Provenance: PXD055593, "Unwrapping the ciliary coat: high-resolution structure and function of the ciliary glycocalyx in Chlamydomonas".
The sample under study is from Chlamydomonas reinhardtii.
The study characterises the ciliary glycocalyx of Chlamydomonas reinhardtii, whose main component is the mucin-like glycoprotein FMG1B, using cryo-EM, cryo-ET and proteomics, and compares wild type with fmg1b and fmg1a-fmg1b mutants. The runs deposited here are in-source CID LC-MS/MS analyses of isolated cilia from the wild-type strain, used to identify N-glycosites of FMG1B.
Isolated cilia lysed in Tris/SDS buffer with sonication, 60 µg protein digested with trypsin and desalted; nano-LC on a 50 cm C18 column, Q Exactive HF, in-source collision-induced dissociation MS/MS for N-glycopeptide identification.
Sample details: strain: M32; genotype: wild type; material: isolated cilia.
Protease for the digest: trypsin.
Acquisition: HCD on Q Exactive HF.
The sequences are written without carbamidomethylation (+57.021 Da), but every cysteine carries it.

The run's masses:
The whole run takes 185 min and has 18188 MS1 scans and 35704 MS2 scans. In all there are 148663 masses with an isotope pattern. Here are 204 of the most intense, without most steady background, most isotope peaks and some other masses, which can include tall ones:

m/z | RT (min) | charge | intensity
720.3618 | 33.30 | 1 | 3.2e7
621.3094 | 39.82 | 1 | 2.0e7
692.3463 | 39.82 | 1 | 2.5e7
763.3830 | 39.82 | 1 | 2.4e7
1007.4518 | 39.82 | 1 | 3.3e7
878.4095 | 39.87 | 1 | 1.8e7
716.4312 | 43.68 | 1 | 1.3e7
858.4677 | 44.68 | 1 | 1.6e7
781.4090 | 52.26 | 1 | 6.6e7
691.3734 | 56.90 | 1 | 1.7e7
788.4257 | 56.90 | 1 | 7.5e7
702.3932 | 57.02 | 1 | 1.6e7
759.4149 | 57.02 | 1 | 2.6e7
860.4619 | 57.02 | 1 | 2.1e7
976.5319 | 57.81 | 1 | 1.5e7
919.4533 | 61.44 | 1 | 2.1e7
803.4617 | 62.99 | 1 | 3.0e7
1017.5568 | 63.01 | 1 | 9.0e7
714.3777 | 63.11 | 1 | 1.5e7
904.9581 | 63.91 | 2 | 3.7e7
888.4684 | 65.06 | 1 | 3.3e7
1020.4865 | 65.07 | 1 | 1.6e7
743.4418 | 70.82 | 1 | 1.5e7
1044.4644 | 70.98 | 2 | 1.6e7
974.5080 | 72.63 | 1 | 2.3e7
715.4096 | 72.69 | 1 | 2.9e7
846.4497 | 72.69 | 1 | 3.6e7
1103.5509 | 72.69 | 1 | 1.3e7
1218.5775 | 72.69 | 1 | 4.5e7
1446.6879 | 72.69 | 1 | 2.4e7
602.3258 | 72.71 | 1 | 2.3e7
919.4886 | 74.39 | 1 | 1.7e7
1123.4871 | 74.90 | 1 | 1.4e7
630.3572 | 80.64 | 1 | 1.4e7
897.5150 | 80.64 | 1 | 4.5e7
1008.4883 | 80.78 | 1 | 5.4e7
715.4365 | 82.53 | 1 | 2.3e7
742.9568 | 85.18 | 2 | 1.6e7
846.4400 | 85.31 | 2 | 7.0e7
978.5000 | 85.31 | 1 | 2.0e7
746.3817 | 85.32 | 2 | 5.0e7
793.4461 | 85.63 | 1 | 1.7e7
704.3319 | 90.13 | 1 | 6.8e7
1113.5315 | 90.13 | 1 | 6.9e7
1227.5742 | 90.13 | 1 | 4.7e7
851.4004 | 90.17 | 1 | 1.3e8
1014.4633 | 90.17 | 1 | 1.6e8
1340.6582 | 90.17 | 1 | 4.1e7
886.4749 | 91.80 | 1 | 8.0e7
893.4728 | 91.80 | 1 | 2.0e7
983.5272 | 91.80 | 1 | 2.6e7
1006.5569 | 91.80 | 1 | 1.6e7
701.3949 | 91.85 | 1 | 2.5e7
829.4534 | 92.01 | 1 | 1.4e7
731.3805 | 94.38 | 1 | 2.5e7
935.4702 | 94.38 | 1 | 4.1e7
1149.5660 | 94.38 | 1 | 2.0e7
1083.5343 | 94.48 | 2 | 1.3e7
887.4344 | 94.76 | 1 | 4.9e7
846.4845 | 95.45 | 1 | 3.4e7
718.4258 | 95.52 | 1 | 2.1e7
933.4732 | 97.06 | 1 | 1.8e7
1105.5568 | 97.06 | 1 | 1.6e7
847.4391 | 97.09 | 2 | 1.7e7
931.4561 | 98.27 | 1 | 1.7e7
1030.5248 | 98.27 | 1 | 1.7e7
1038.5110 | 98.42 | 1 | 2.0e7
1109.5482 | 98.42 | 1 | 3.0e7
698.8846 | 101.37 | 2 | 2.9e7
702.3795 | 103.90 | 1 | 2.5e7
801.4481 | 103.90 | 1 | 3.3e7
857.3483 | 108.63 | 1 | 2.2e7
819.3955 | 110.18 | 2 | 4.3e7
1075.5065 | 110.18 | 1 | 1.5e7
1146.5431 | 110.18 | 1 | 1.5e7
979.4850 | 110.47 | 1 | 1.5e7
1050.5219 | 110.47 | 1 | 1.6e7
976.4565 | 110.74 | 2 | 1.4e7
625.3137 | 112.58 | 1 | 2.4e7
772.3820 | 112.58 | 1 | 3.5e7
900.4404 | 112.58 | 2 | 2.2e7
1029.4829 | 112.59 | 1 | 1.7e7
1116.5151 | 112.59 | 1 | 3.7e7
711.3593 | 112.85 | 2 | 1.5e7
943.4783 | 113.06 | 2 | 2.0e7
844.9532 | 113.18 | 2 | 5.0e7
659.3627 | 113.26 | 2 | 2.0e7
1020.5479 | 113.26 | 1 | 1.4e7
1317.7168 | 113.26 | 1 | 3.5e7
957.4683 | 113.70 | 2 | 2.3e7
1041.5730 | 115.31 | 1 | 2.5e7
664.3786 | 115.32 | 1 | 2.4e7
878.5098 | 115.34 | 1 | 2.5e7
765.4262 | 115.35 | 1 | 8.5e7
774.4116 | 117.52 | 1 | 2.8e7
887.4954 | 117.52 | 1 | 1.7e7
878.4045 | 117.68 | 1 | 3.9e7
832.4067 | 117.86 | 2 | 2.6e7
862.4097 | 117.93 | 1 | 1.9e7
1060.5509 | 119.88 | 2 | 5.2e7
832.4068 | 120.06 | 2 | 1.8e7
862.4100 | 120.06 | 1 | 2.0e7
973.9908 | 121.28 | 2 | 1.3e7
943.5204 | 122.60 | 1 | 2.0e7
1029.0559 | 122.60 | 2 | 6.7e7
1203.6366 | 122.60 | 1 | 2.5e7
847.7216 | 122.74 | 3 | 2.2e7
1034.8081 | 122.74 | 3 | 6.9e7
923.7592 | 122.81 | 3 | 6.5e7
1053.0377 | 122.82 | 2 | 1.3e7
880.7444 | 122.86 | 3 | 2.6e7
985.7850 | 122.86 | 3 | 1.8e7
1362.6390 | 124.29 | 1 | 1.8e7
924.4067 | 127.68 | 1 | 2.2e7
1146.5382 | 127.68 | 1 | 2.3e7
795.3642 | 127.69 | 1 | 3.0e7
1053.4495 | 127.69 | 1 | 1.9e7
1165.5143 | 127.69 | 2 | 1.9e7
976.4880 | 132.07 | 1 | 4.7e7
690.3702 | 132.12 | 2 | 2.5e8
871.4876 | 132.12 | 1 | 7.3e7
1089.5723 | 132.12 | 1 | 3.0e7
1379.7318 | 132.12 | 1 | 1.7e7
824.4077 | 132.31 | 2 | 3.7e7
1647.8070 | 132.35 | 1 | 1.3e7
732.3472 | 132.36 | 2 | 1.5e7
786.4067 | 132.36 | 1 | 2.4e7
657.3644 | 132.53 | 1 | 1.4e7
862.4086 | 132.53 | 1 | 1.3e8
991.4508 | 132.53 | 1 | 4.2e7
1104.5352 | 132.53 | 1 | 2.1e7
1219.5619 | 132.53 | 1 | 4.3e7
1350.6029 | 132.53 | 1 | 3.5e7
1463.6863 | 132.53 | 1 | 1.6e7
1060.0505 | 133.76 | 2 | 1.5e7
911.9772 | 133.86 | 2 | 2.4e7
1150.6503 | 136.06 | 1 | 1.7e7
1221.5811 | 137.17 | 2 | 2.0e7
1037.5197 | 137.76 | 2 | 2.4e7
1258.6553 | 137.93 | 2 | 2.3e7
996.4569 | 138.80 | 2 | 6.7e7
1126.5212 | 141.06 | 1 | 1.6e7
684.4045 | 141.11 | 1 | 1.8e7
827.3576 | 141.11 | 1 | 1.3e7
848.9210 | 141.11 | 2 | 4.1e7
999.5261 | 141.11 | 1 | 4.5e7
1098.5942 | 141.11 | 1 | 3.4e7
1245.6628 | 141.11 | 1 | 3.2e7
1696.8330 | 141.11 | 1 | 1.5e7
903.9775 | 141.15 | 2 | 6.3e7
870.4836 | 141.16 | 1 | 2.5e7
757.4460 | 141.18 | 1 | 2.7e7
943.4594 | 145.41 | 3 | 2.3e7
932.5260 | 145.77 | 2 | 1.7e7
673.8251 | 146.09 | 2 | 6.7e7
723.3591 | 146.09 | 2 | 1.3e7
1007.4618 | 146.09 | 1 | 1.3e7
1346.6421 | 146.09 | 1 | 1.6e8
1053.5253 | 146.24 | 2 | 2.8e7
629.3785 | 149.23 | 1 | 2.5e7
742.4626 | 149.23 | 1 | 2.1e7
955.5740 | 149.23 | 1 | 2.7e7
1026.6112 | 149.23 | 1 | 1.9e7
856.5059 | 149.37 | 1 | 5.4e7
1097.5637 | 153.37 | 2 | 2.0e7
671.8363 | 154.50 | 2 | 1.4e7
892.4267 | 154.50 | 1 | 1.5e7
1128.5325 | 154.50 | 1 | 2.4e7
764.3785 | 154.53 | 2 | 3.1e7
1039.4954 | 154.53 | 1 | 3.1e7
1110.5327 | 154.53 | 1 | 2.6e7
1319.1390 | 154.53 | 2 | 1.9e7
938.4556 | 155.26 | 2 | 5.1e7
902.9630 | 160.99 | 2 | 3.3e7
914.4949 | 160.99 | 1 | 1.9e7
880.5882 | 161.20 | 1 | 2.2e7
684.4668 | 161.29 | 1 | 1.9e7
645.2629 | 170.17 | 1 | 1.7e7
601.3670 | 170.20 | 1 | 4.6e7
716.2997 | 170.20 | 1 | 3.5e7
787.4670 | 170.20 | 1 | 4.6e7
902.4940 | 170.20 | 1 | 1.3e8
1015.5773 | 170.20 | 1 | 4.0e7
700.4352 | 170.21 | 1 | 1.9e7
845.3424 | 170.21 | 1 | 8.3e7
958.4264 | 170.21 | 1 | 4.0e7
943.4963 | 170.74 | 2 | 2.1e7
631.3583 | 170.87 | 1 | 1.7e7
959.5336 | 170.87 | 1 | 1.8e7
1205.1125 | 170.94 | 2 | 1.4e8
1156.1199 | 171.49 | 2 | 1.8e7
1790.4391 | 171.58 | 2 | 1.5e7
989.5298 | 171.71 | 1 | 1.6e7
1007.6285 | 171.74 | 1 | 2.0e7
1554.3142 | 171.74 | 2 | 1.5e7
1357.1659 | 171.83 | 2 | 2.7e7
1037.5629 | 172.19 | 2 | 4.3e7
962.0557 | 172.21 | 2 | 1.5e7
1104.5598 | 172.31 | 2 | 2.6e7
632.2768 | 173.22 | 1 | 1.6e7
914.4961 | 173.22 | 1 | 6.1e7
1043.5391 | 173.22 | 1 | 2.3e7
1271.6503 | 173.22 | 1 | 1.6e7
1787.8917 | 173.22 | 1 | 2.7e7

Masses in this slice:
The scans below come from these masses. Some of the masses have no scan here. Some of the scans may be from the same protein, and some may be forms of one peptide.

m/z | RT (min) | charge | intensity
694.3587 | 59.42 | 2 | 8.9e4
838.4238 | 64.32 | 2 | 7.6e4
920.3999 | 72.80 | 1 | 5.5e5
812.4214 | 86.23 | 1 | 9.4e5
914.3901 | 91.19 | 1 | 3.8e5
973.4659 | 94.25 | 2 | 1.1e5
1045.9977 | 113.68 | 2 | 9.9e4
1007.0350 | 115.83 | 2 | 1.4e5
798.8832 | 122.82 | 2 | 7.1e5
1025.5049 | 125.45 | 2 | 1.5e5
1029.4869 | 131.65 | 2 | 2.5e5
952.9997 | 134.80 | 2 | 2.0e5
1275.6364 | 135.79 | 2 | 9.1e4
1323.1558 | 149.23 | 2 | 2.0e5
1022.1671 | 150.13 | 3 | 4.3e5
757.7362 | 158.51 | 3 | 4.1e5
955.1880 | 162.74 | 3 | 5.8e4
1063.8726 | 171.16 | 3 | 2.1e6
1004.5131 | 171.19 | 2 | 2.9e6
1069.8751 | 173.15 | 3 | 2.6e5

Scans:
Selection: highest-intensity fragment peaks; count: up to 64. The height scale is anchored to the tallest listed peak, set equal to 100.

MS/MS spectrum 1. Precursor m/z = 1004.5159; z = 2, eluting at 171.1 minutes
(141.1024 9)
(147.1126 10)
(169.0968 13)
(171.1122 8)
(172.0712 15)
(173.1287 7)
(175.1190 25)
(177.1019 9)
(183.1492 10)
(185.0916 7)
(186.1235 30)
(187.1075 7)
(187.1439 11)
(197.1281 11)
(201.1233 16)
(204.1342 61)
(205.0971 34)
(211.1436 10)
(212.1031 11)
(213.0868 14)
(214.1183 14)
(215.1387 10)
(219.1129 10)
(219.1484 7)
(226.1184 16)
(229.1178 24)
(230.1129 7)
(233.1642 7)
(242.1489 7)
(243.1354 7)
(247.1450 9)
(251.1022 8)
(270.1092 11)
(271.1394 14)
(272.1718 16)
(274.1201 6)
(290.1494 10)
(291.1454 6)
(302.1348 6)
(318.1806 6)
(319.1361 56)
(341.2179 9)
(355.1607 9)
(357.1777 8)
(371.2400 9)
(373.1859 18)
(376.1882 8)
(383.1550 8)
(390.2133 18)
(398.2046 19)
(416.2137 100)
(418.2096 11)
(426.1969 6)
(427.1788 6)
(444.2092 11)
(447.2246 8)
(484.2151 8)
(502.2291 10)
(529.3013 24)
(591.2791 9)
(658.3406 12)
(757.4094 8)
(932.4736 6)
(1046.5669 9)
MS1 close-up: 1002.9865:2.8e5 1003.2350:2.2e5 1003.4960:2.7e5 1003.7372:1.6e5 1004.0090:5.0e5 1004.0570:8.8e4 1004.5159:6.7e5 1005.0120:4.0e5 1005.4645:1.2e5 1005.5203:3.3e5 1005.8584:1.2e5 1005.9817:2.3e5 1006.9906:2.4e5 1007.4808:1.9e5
Peptide call: FGNVELSDVAAFVELPDGK selected as M+1 [99%]
Protein: Cilia- and flagella-associated protein 44 (CFAP44, A8J1V4)
Peak labels: y1 147.1126 | int. VA 171.1122 | int. GN 172.0712 | int. LS-28 173.1287 | a2 177.1019 | int. LP-28 183.1492 | int. PD-28 185.0916 | y2-18 186.1235 | y2-17 187.1075 | int. LS 201.1233 | y2 204.1342 | b2 205.0971 | int. LP 211.1436 | int. PD 213.0868 | int. NV 214.1183 | int. EL-28 215.1387 | int. AF 219.1129 | int. FV-28 219.1484 | int. VE 229.1178 | int. VAA 242.1489 | int. EL 243.1354 | int. FV 247.1450 | int. PDG 270.1092 | int. GNV 271.1394 | int. AAF 290.1494 | a3 291.1454 | y3-17 302.1348 | int. AFV 318.1806 | b3 319.1361 | int. DVAA 357.1777 | int. FVE 376.1882 | a4 390.2133 | y4-18 398.2046 | y4 416.2137 | b4 418.2096 | int. AFVE 447.2246 | y5 529.3013 | y6 658.3406 | y7 757.4094

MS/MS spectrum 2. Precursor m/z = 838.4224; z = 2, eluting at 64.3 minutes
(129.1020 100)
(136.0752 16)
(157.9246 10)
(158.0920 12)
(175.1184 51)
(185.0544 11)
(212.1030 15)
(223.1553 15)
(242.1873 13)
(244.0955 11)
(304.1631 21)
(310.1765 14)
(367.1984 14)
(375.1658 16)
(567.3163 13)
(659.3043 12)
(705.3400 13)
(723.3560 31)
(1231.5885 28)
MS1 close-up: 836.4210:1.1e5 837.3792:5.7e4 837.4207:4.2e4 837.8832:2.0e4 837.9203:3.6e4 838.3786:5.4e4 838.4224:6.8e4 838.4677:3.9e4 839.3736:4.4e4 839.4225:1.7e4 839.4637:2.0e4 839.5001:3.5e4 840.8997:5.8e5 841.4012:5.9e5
Peptide call: LKSDPNYVVPEEER selected as M+1 [90%]
Protein: Cilia- and flagella-associated protein 44 (CFAP44, A8J1V4)
Peak labels: Y immonium 136.0752 | y1-17 158.0920 | y1 175.1184 | b2 242.1873 | y2 304.1631 | int. PNY 375.1658 | y5 659.3043 | y10 1231.5885

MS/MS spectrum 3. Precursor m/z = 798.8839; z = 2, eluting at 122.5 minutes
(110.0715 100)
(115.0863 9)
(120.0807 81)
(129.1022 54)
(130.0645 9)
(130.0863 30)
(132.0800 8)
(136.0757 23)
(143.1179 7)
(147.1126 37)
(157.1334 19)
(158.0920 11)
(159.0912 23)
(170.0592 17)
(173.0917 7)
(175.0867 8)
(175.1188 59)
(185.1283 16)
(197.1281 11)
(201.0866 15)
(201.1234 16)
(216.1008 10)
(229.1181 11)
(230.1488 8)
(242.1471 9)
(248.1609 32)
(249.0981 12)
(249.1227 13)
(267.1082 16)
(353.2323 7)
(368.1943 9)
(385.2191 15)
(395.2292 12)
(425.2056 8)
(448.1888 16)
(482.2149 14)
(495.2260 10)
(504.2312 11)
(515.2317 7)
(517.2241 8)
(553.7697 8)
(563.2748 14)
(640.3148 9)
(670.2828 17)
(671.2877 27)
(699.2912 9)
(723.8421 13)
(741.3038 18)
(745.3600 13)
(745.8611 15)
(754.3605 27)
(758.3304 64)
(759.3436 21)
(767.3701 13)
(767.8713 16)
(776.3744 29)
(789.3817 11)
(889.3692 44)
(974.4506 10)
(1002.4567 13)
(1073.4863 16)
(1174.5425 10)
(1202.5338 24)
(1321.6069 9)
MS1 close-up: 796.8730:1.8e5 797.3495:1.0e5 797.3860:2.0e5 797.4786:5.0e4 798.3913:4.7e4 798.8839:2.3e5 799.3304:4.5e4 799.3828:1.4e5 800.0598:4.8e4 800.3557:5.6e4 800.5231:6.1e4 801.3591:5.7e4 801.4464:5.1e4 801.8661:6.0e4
Peptide call: RLDEEDMIAEFTK [99%]
Protein: Cilia- and flagella-associated protein 44 (CFAP44, A8J1V4)
Peak labels: F immonium 120.0807 | y1-18 129.1022 | y1-17 130.0863 | y1 147.1126 | y2-18 230.1488 | y2 248.1609 | b3-17 368.1943 | b3 385.2191 | y3 395.2292 | b6-17 741.3038 | b6 758.3304 | b7 889.3692 | b8 1002.4567 | b9 1073.4863 | a10 1174.5425 | b10 1202.5338

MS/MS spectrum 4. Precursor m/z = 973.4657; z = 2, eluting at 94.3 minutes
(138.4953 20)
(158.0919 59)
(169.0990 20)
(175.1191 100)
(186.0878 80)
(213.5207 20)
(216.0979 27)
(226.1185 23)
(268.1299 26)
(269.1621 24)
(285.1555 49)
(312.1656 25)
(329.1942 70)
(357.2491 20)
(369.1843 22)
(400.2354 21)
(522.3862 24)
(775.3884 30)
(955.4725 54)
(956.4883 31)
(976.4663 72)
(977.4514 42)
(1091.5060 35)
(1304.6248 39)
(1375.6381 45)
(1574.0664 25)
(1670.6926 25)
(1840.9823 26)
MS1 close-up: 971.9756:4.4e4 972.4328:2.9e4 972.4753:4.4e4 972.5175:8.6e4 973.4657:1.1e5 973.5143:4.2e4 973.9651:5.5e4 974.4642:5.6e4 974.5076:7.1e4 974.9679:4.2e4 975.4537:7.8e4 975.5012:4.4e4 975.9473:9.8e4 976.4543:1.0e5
Peptide call: NAVNATAGGVDGGSPMFAPGR [99%]
Protein: Uncharacterized protein (CHLRE_09g395769v5, A0A2K3DEL0)
Peak labels: a2 158.0919 | int. AP 169.0990 | y1 175.1191 | b2 186.0878 | int. APG 226.1185 | b3-17 268.1299 | b3 285.1555 | y3-17 312.1656 | y3 329.1942 | y4 400.2354 | y7 775.3884 | y10 976.4663 | y11 1091.5060 | y14 1304.6248 | y15 1375.6381

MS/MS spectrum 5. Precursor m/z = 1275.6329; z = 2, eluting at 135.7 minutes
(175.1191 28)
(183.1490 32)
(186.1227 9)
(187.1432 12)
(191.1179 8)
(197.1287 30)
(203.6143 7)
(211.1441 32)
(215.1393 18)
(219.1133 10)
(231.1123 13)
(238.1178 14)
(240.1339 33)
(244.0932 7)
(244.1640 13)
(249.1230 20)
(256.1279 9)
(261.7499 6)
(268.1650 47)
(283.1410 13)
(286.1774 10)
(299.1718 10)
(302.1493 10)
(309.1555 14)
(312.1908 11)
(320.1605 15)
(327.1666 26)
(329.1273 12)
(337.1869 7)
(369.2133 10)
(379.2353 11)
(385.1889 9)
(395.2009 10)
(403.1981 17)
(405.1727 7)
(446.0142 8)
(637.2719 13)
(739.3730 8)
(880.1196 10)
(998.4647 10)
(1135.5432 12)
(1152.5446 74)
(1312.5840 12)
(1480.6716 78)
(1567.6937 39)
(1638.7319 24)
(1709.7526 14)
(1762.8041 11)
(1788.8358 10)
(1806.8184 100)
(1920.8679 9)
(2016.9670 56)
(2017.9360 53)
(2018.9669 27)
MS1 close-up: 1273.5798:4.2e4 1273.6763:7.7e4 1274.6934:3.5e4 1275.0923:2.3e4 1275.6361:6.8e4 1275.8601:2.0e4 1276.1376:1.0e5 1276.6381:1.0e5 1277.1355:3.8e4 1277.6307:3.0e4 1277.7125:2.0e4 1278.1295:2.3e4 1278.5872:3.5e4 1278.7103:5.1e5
Peptide call: ITAFTPLPAASPACPGGAMTAATGYR [99%]
Protein: Cilia- and flagella-associated protein 44 (CFAP44, A8J1V4)
Peak labels: y1 175.1191 | int. PL-28 183.1490 | a2 187.1432 | int. AF-28 191.1179 | b2-18 197.1287 | int. PL 211.1441 | b2 215.1393 | int. AF 219.1133 | int. FT-18 231.1123 | int. ASP-18 238.1178 | int. PAA 240.1339 | int. FT 249.1230 | int. ASP 256.1279 | b3-18 268.1650 | int. PGGA 283.1410 | b3 286.1774 | int. TAF-18 302.1493 | int. TPL 312.1908 | int. TAF 320.1605 | int. PAAS 327.1666 | int. PAC 329.1273 | int. PLPA 379.2353 | y3 395.2009 | y7 739.3730 | y10 998.4647 | y12 1152.5446 | y13 1312.5840 | y15 1480.6716 | y16 1567.6937 | y17 1638.7319 | y18 1709.7526 | y19-18 1788.8358 | y19 1806.8184 | y21 2016.9670

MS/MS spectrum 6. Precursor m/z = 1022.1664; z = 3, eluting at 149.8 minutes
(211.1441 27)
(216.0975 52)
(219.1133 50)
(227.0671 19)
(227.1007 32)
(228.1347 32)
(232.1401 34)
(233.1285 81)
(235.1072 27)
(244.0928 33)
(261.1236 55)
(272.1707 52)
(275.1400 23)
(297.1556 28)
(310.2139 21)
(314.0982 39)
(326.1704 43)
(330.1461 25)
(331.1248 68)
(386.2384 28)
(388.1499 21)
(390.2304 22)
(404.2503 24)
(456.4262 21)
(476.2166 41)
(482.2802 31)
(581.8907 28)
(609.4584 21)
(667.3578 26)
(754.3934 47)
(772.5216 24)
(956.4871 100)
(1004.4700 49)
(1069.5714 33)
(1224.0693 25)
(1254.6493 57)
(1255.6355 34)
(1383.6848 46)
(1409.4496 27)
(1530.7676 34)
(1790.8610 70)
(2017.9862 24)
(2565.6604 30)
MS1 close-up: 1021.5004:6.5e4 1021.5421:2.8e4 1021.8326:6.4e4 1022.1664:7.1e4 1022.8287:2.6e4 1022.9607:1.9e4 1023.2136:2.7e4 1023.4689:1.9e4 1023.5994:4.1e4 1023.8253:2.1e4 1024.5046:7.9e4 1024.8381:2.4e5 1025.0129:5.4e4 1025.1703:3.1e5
Peptide call: AFSQDVYGVAFSPYFEGQLTTSGQGHIR selected as M+2 [90%]
Protein: Cilia- and flagella-associated protein 44 (CFAP44, A8J1V4)
Peak labels: int. SQ 216.0975 | b2 219.1133 | int. GVA 228.1347 | y4-17^2+ 233.1285 | int. FS 235.1072 | int. QD 244.0928 | int. PY 261.1236 | y5-17^2+ 297.1556 | int. SQD 331.1248 | y4 482.2802 | y6 667.3578 | y7 754.3934 | y9 956.4871 | y18-17^2+ 1004.4700 | y10 1069.5714 | y12 1254.6493 | y13 1383.6848 | y14 1530.7676 | y16 1790.8610

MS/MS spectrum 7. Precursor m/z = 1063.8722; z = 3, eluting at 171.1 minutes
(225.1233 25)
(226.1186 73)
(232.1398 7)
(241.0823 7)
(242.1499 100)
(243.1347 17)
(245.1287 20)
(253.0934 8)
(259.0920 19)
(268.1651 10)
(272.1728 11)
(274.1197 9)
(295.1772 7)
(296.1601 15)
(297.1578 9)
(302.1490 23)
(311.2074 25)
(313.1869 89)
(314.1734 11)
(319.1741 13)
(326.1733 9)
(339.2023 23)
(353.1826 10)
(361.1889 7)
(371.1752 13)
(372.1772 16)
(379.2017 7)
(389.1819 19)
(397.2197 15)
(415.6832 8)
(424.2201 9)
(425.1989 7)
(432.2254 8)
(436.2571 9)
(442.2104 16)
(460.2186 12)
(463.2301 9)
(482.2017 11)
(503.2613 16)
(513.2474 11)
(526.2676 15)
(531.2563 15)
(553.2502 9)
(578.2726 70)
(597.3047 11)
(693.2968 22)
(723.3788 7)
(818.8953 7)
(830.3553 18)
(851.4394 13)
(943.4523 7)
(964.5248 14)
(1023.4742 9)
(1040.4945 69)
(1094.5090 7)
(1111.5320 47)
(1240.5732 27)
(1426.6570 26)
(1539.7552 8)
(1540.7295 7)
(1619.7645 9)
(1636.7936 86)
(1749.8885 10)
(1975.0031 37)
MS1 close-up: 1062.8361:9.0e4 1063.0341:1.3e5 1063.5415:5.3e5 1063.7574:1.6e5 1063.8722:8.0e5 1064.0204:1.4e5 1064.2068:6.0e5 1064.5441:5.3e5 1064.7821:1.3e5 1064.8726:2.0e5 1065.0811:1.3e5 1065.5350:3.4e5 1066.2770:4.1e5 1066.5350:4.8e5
Peptide call: LQALEEPFGSAAPGALPLWEAPLHDMQSGR selected as M+1 [99%]
Protein: Cilia- and flagella-associated protein 44 (CFAP44, A8J1V4)
Peak labels: b2-17 225.1233 | int. APG 226.1186 | y2 232.1398 | int. EE-18 241.0823 | b2 242.1499 | int. LE 243.1347 | int. PF 245.1287 | int. HD 253.0934 | int. EE 259.0920 | b3-18 295.1772 | b3-17 296.1601 | int. AAPG 297.1578 | y3-17 302.1490 | b3 313.1869 | int. ALE 314.1734 | y3 319.1741 | int. PGAL 339.2023 | int. LEE 372.1772 | int. PFGS 389.1819 | y7^2+ 415.6832 | int. PGALP 436.2571 | int. PFGSA 460.2186 | int. PLHD 463.2301 | int. PLWE 526.2676 | int. PFGSAA 531.2563 | y5 578.2726 | int. PLWEA 597.3047 | y6 693.2968 | y14^2+ 818.8953 | y7 830.3553 | y8 943.4523 | y9-17 1023.4742 | y9 1040.4945 | y10-17 1094.5090 | y10 1111.5320 | y11 1240.5732 | y12 1426.6570 | y13 1539.7552 | y14-17 1619.7645 | y14 1636.7936 | y15 1749.8885 | y18 1975.0031

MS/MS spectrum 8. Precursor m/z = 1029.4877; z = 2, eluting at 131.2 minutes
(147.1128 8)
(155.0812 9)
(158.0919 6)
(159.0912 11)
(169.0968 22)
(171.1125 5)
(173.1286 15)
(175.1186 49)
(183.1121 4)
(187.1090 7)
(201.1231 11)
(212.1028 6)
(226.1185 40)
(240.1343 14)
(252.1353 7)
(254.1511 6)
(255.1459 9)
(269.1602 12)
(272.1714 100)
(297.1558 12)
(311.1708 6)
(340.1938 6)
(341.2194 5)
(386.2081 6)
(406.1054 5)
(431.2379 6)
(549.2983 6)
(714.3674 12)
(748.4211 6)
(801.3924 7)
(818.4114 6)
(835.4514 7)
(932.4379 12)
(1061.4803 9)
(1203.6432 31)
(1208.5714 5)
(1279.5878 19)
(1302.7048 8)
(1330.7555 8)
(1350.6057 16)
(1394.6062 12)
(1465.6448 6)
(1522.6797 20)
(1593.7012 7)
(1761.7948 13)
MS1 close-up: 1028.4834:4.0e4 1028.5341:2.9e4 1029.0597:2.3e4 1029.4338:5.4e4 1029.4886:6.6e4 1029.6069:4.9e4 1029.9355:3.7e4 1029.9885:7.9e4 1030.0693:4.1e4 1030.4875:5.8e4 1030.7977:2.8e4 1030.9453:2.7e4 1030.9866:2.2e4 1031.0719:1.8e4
Peptide call: AGPAPAAGADAFEMSPWGAAGR [98%]
Protein: Uncharacterized protein (CHLRE_09g395769v5, A0A2K3DEL0)
Peak labels: int. GP 155.0812 | y1-17 158.0919 | W immonium 159.0912 | int. PA 169.0968 | y1 175.1186 | b3 226.1185 | int. APA 240.1343 | a4 269.1602 | b4 297.1558 | int. APAA 311.1708 | y5 431.2379 | y7 714.3674 | y8 801.3924 | y9 932.4379 | y10 1061.4803 | y12 1279.5878 | y13 1394.6062 | y14 1465.6448 | y15 1522.6797 | y16 1593.7012 | y18 1761.7948

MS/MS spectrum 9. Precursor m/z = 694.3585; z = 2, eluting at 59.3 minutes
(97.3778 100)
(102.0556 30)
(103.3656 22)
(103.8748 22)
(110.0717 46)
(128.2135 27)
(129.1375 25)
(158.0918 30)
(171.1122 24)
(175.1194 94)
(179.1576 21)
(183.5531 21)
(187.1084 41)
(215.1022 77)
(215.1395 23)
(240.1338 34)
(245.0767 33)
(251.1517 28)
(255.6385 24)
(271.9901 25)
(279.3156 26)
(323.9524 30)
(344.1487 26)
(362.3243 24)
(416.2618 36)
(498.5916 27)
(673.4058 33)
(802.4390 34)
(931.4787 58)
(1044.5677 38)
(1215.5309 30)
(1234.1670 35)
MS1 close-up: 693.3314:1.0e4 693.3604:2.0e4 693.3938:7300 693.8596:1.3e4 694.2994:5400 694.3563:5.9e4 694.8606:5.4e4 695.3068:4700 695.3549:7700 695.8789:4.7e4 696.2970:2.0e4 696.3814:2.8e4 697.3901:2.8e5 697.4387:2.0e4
Peptide call: VDELEEEKAGLR [99%]
Protein: Cilia- and flagella-associated protein 44 (CFAP44, A8J1V4)
Peak labels: E immonium 102.0556 | y1-17 158.0918 | int. GL 171.1122 | y1 175.1194 | a2 187.1084 | b2 215.1022 | int. DE 245.0767 | b3 344.1487 | y4 416.2618 | y6 673.4058 | y7 802.4390 | y8 931.4787 | y9 1044.5677

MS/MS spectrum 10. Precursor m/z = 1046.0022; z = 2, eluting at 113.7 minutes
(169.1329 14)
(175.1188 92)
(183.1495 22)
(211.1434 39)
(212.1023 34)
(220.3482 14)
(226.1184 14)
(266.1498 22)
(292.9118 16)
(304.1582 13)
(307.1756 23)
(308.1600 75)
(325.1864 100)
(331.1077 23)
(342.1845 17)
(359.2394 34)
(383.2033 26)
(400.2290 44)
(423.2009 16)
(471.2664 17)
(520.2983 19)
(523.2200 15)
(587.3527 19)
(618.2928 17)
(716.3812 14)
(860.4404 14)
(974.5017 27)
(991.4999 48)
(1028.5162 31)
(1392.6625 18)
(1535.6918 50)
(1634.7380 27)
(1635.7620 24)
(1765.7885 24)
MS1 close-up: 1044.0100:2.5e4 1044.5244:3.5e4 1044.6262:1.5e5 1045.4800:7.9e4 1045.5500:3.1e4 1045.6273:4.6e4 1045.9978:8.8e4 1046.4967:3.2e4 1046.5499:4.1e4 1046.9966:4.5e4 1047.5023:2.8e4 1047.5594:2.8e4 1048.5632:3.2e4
Peptide call: NPIMVSGGPMDSQGFTAPAGR selected as M+1 [90%]
Protein: Uncharacterized protein (CHLRE_09g395769v5, A0A2K3DEL0)
Peak labels: y1 175.1188 | int. PI-28 183.1495 | int. PI 211.1434 | b2 212.1023 | int. PAG 226.1184 | b3-18 307.1756 | b3-17 308.1600 | b3 325.1864 | int. PIM 342.1845 | y4-17 383.2033 | y4 400.2290 | y5 471.2664 | y10 991.4999 | y16 1535.6918 | y18 1765.7885

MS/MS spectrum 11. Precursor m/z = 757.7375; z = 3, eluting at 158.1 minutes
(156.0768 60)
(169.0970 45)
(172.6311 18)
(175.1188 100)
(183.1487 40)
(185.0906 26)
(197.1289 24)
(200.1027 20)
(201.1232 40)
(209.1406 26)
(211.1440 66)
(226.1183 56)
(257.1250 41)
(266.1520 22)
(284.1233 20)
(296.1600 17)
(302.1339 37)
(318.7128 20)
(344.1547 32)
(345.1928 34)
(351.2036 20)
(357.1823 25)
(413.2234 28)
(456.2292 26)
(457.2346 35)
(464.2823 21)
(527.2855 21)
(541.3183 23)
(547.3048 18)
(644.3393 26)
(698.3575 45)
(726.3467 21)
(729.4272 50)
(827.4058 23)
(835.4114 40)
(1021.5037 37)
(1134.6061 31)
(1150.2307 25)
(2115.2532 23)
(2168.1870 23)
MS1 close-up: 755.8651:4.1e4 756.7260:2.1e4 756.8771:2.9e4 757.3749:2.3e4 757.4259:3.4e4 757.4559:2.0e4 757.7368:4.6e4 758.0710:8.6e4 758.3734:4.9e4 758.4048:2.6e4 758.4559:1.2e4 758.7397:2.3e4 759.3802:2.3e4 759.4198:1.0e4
Peptide call: PPASAASSGVAQLLSVHGLDTHR [90%]
Protein: a variant or close relative of Cilia- and flagella-associated protein 44 (CFAP44, A8J1V4)
Peak labels: y1 175.1188 | b3 266.1520 | y3 413.2234 | y6 698.3575 | b9 726.3467 | y7 835.4114 | y9 1021.5037 | y10 1134.6061

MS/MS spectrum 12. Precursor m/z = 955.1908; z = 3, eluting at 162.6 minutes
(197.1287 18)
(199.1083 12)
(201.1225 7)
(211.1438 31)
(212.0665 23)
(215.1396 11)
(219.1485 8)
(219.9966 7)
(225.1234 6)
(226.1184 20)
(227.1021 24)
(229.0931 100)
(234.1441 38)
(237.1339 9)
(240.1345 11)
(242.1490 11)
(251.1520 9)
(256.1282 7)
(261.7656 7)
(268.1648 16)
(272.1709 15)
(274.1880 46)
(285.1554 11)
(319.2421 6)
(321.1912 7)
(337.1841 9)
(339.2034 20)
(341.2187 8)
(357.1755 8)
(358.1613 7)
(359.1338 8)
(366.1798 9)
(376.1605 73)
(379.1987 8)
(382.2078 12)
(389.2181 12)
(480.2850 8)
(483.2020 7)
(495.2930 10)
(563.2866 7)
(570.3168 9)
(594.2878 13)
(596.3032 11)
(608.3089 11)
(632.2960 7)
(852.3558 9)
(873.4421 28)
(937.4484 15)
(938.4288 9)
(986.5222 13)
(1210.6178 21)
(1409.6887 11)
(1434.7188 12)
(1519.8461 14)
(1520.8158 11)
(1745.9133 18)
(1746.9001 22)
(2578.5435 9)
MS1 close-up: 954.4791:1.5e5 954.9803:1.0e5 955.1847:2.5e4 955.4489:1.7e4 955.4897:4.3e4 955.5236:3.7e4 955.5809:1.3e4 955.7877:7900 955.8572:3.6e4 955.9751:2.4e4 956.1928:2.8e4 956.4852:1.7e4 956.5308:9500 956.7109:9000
Peptide call: PLQPLGNIEGVPEPVISHLGALQDDVR [90%]
Protein: Uncharacterized protein (CHLRE_09g395769v5, A0A2K3DEL0)
Peak labels: b2 211.1438 | int. LGA 242.1490 | int. PLG 268.1648 | y2 274.1880 | int. LGN 285.1554 | b3-18 321.1912 | b3 339.2034 | int. NIE 357.1755 | int. PLGN 382.2078 | y3 389.2181 | int. PLGNI 495.2930 | y5 632.2960 | y8 873.4421 | y9 986.5222 | y11 1210.6178 | y14 1519.8461 | y16 1745.9133

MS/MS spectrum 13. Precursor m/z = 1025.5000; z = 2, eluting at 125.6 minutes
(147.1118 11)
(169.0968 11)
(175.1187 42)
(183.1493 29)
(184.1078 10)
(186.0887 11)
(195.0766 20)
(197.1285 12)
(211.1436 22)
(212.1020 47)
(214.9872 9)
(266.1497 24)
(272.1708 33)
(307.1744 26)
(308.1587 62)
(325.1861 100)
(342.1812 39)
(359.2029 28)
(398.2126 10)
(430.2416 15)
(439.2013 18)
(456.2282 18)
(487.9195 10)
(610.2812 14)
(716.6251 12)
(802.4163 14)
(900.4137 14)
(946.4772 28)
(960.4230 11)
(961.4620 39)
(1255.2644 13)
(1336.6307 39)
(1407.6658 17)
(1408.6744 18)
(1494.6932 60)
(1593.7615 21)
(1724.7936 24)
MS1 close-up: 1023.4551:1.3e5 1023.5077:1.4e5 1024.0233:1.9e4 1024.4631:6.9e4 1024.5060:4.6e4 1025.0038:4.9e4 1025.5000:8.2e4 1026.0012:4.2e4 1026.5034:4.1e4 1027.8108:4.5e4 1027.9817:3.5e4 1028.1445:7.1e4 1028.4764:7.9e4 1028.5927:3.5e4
Peptide call: NPIMVSAGGFESGPGFAAPSR selected as M+1 [99%]
Protein: Uncharacterized protein (CHLRE_09g395769v5, A0A2K3DEL0)
Peak labels: int. AP 169.0968 | y1 175.1187 | int. PI-28 183.1493 | a2 184.1078 | int. AGG 186.0887 | b2-17 195.0766 | int. PI 211.1436 | b2 212.1020 | b3-18 307.1744 | b3-17 308.1587 | b3 325.1861 | y3-17 342.1812 | y3 359.2029 | y4 430.2416 | b4-17 439.2013 | b4 456.2282 | y8 802.4163 | y10 946.4772 | y14 1336.6307 | y15 1407.6658 | y15 isotope 1408.6744 | y16 1494.6932 | y17 1593.7615 | y18 1724.7936

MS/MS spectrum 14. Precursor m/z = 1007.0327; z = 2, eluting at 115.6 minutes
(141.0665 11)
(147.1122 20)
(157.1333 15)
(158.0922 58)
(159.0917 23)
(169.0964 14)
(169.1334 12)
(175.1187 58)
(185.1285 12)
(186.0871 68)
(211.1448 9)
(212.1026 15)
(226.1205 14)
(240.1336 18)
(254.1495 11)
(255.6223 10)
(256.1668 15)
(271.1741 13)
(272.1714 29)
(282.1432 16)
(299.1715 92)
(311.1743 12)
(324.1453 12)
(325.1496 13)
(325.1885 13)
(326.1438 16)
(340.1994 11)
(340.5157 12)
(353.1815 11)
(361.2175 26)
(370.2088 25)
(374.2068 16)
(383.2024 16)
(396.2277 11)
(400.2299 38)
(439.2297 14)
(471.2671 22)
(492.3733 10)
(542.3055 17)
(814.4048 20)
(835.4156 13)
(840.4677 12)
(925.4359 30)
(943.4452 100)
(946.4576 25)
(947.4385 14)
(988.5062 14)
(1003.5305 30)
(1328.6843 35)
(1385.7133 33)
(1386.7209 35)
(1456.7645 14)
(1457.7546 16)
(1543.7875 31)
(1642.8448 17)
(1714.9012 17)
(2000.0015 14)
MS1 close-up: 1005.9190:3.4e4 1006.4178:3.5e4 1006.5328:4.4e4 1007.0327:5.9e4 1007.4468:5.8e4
Peptide call: NAIAVSAGPVEYGGALAAPAGR selected as M+1 [99%]
Protein: Uncharacterized protein (CHLRE_09g395769v5, A0A2K3DEL0)
Peak labels: int. AI-28 157.1333 | a2 158.0922 | int. AP 169.0964 | y1 175.1187 | int. AI 185.1285 | b2 186.0871 | int. AGP 226.1205 | int. AAP 240.1336 | int. GPV 254.1495 | int. AIA 256.1668 | a3 271.1741 | b3-17 282.1432 | b3 299.1715 | int. AGPV 325.1885 | b4-17 353.1815 | b4 370.2088 | y4-17 383.2024 | y4 400.2299 | y5 471.2671 | y6 542.3055 | y10 840.4677 | y11 1003.5305 | y14 1328.6843 | y15 1385.7133 | y15 isotope 1386.7209 | y16 1456.7645 | y17 1543.7875 | y18 1642.8448

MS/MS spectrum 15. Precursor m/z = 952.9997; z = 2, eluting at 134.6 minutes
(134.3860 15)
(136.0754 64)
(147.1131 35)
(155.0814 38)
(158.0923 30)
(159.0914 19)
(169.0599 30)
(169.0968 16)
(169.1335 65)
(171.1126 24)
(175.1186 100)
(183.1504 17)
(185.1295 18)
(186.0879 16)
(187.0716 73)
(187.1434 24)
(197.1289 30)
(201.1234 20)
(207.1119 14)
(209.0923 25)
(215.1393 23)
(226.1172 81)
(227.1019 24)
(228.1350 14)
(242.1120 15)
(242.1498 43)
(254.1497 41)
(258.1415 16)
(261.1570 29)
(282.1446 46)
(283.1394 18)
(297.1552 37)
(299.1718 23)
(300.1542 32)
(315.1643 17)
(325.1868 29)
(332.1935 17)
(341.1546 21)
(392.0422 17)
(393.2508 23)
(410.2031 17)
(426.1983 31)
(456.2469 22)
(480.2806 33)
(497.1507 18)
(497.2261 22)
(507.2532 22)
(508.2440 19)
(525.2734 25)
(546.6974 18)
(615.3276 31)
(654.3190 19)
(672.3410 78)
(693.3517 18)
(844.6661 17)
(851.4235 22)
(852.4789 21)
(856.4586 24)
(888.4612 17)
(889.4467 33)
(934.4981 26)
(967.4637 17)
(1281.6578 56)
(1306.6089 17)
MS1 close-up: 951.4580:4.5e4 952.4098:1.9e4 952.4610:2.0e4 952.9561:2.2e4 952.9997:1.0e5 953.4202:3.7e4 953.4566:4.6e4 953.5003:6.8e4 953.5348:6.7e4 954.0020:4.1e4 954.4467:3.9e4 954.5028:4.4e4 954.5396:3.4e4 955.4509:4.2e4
Peptide call: EGLQPVPGAAEALGPWANK [99%]
Protein: Uncharacterized protein (CHLRE_09g395769v5, A0A2K3DEL0)
Peak labels: y1 147.1131 | W immonium 159.0914 | b2-18 169.0599 | b2 187.0716 | int. PGA 226.1172 | int. ALG 242.1498 | int. VPG 254.1497 | y2 261.1570 | b3-18 282.1446 | int. PGAA 297.1552 | int. GLQ 299.1718 | b3 300.1542 | y3-17 315.1643 | int. QPV 325.1868 | y3 332.1935 | b4-18 410.2031 | int. PGAAE 426.1983 | b5-18 507.2532 | b5-17 508.2440 | b5 525.2734 | y5 615.3276 | y6 672.3410 | y8 856.4586 | y18^2+ 888.4612 | y13 1281.6578

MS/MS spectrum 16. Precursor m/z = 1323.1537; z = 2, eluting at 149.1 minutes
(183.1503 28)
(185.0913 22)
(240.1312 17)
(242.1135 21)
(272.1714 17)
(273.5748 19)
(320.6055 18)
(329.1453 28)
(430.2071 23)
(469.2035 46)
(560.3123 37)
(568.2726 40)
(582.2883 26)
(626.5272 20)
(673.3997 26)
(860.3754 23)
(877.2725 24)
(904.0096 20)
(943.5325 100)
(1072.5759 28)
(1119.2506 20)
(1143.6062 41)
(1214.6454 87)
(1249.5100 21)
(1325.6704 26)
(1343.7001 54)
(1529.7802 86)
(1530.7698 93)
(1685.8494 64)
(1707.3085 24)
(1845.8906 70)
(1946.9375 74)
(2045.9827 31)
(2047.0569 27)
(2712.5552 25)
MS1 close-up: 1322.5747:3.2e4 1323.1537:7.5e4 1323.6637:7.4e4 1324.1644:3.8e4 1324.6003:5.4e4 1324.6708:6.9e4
Peptide call: LPSGSGTVTCGVWEAAEGGGVLLGTNR [90%]
Protein: Cilia- and flagella-associated protein 44 (CFAP44, A8J1V4)
Peak labels: a2 183.1503 | int. PS 185.0913 | int. PSG 242.1135 | int. PSGS 329.1453 | y4-17 430.2071 | y5 560.3123 | b7-18 582.2883 | y6 673.3997 | y10 943.5325 | y11 1072.5759 | y12 1143.6062 | y13 1214.6454 | y14-18 1325.6704 | y14 1343.7001 | y15 1529.7802 | y17 1685.8494 | y18 1845.8906 | y19 1946.9375 | y20 2045.9827

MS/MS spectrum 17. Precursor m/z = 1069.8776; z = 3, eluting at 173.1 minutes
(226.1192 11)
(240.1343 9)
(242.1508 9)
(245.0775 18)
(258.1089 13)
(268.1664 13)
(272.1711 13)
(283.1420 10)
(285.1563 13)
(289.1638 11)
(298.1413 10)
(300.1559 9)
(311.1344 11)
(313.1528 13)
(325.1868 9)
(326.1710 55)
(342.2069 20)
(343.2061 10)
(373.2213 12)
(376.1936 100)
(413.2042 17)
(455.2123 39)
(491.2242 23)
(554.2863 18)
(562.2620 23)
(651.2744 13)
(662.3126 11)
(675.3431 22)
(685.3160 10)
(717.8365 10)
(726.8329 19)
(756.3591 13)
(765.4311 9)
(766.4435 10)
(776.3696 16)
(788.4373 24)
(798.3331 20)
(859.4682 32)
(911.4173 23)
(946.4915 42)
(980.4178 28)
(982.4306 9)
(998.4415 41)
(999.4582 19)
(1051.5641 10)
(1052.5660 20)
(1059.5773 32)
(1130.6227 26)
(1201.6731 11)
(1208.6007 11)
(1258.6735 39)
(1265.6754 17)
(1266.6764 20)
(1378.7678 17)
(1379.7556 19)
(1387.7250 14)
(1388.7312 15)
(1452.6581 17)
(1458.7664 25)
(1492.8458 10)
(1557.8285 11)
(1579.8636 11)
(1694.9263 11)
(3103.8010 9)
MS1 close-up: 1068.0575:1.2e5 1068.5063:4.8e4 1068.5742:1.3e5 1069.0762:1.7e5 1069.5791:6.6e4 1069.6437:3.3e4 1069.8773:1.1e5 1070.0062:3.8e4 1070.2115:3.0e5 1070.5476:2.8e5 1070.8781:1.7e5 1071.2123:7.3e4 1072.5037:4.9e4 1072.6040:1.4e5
Peptide call: EDSHSLELSPLDEVVVAEGAALSALLADSGGR [99%]
Protein: Cilia- and flagella-associated protein 44 (CFAP44, A8J1V4)
Peak labels: b2 245.0775 | int. AEG 258.1089 | y3 289.1638 | int. VAE 300.1559 | int. PLD 326.1710 | y4 376.1936 | int. SPLD 413.2042 | y5 491.2242 | int. PLDEV 554.2863 | y6 562.2620 | b6-18 651.2744 | b12^2+ 662.3126 | y7 675.3431 | b13-18^2+ 717.8365 | b13^2+ 726.8329 | b14^2+ 776.3696 | y8 788.4373 | b7 798.3331 | y9 859.4682 | b8 911.4173 | y10 946.4915 | b9 998.4415 | y11 1059.5773 | y12 1130.6227 | y13 1201.6731 | b11 1208.6007 | y14 1258.6735 | y15 1387.7250 | y15 isotope 1388.7312 | b13 1452.6581 | y16 1458.7664 | y17 1557.8285

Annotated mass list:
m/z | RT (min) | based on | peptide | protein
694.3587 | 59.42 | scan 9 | VDELEEEKAGLR | CFAP44
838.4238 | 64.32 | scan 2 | LKSDPNYVVPEEER selected as M+1 | CFAP44
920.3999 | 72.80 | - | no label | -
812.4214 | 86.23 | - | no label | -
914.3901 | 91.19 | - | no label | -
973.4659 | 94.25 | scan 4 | NAVNATAGGVDGGSPMFAPGR | Uncharacterized protein (A0A2K3DEL0)
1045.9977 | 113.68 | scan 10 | NPIMVSGGPMDSQGFTAPAGR selected as M+1 | Uncharacterized protein (A0A2K3DEL0)
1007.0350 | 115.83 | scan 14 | NAIAVSAGPVEYGGALAAPAGR selected as M+1 | Uncharacterized protein (A0A2K3DEL0)
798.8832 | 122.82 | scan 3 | RLDEEDMIAEFTK | CFAP44
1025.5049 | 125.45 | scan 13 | NPIMVSAGGFESGPGFAAPSR selected as M+1 | Uncharacterized protein (A0A2K3DEL0)
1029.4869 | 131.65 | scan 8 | AGPAPAAGADAFEMSPWGAAGR | Uncharacterized protein (A0A2K3DEL0)
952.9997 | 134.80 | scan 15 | EGLQPVPGAAEALGPWANK | Uncharacterized protein (A0A2K3DEL0)
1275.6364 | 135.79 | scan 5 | ITAFTPLPAASPACPGGAMTAATGYR | CFAP44
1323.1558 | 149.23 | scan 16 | LPSGSGTVTCGVWEAAEGGGVLLGTNR | CFAP44
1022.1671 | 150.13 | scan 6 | AFSQDVYGVAFSPYFEGQLTTSGQGHIR selected as M+2 | CFAP44
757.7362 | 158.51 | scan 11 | PPASAASSGVAQLLSVHGLDTHR | a variant or close relative of CFAP44
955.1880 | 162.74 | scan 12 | PLQPLGNIEGVPEPVISHLGALQDDVR | Uncharacterized protein (A0A2K3DEL0)
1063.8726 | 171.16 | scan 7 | LQALEEPFGSAAPGALPLWEAPLHDMQSGR selected as M+1 | CFAP44
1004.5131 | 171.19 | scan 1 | FGNVELSDVAAFVELPDGK selected as M+1 | CFAP44
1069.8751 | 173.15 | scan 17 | EDSHSLELSPLDEVVVAEGAALSALLADSGGR | CFAP44

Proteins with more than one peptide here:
- Scans 1, 2, 3, 5, 6, 7, 9, 11, 16 and 17: 10 peptides of Cilia- and flagella-associated protein 44 (CFAP44, A8J1V4) or of its close relatives.
- Scans 4, 8, 10, 12, 13, 14 and 15: 7 peptides of Uncharacterized protein (CHLRE_09g395769v5, A0A2K3DEL0). These scans cover residues 870-891, 1487-1513, 1632-1653, 2117-2137, 2428-2448, 2584-2604 and 2954-2972 of its 3304 residues.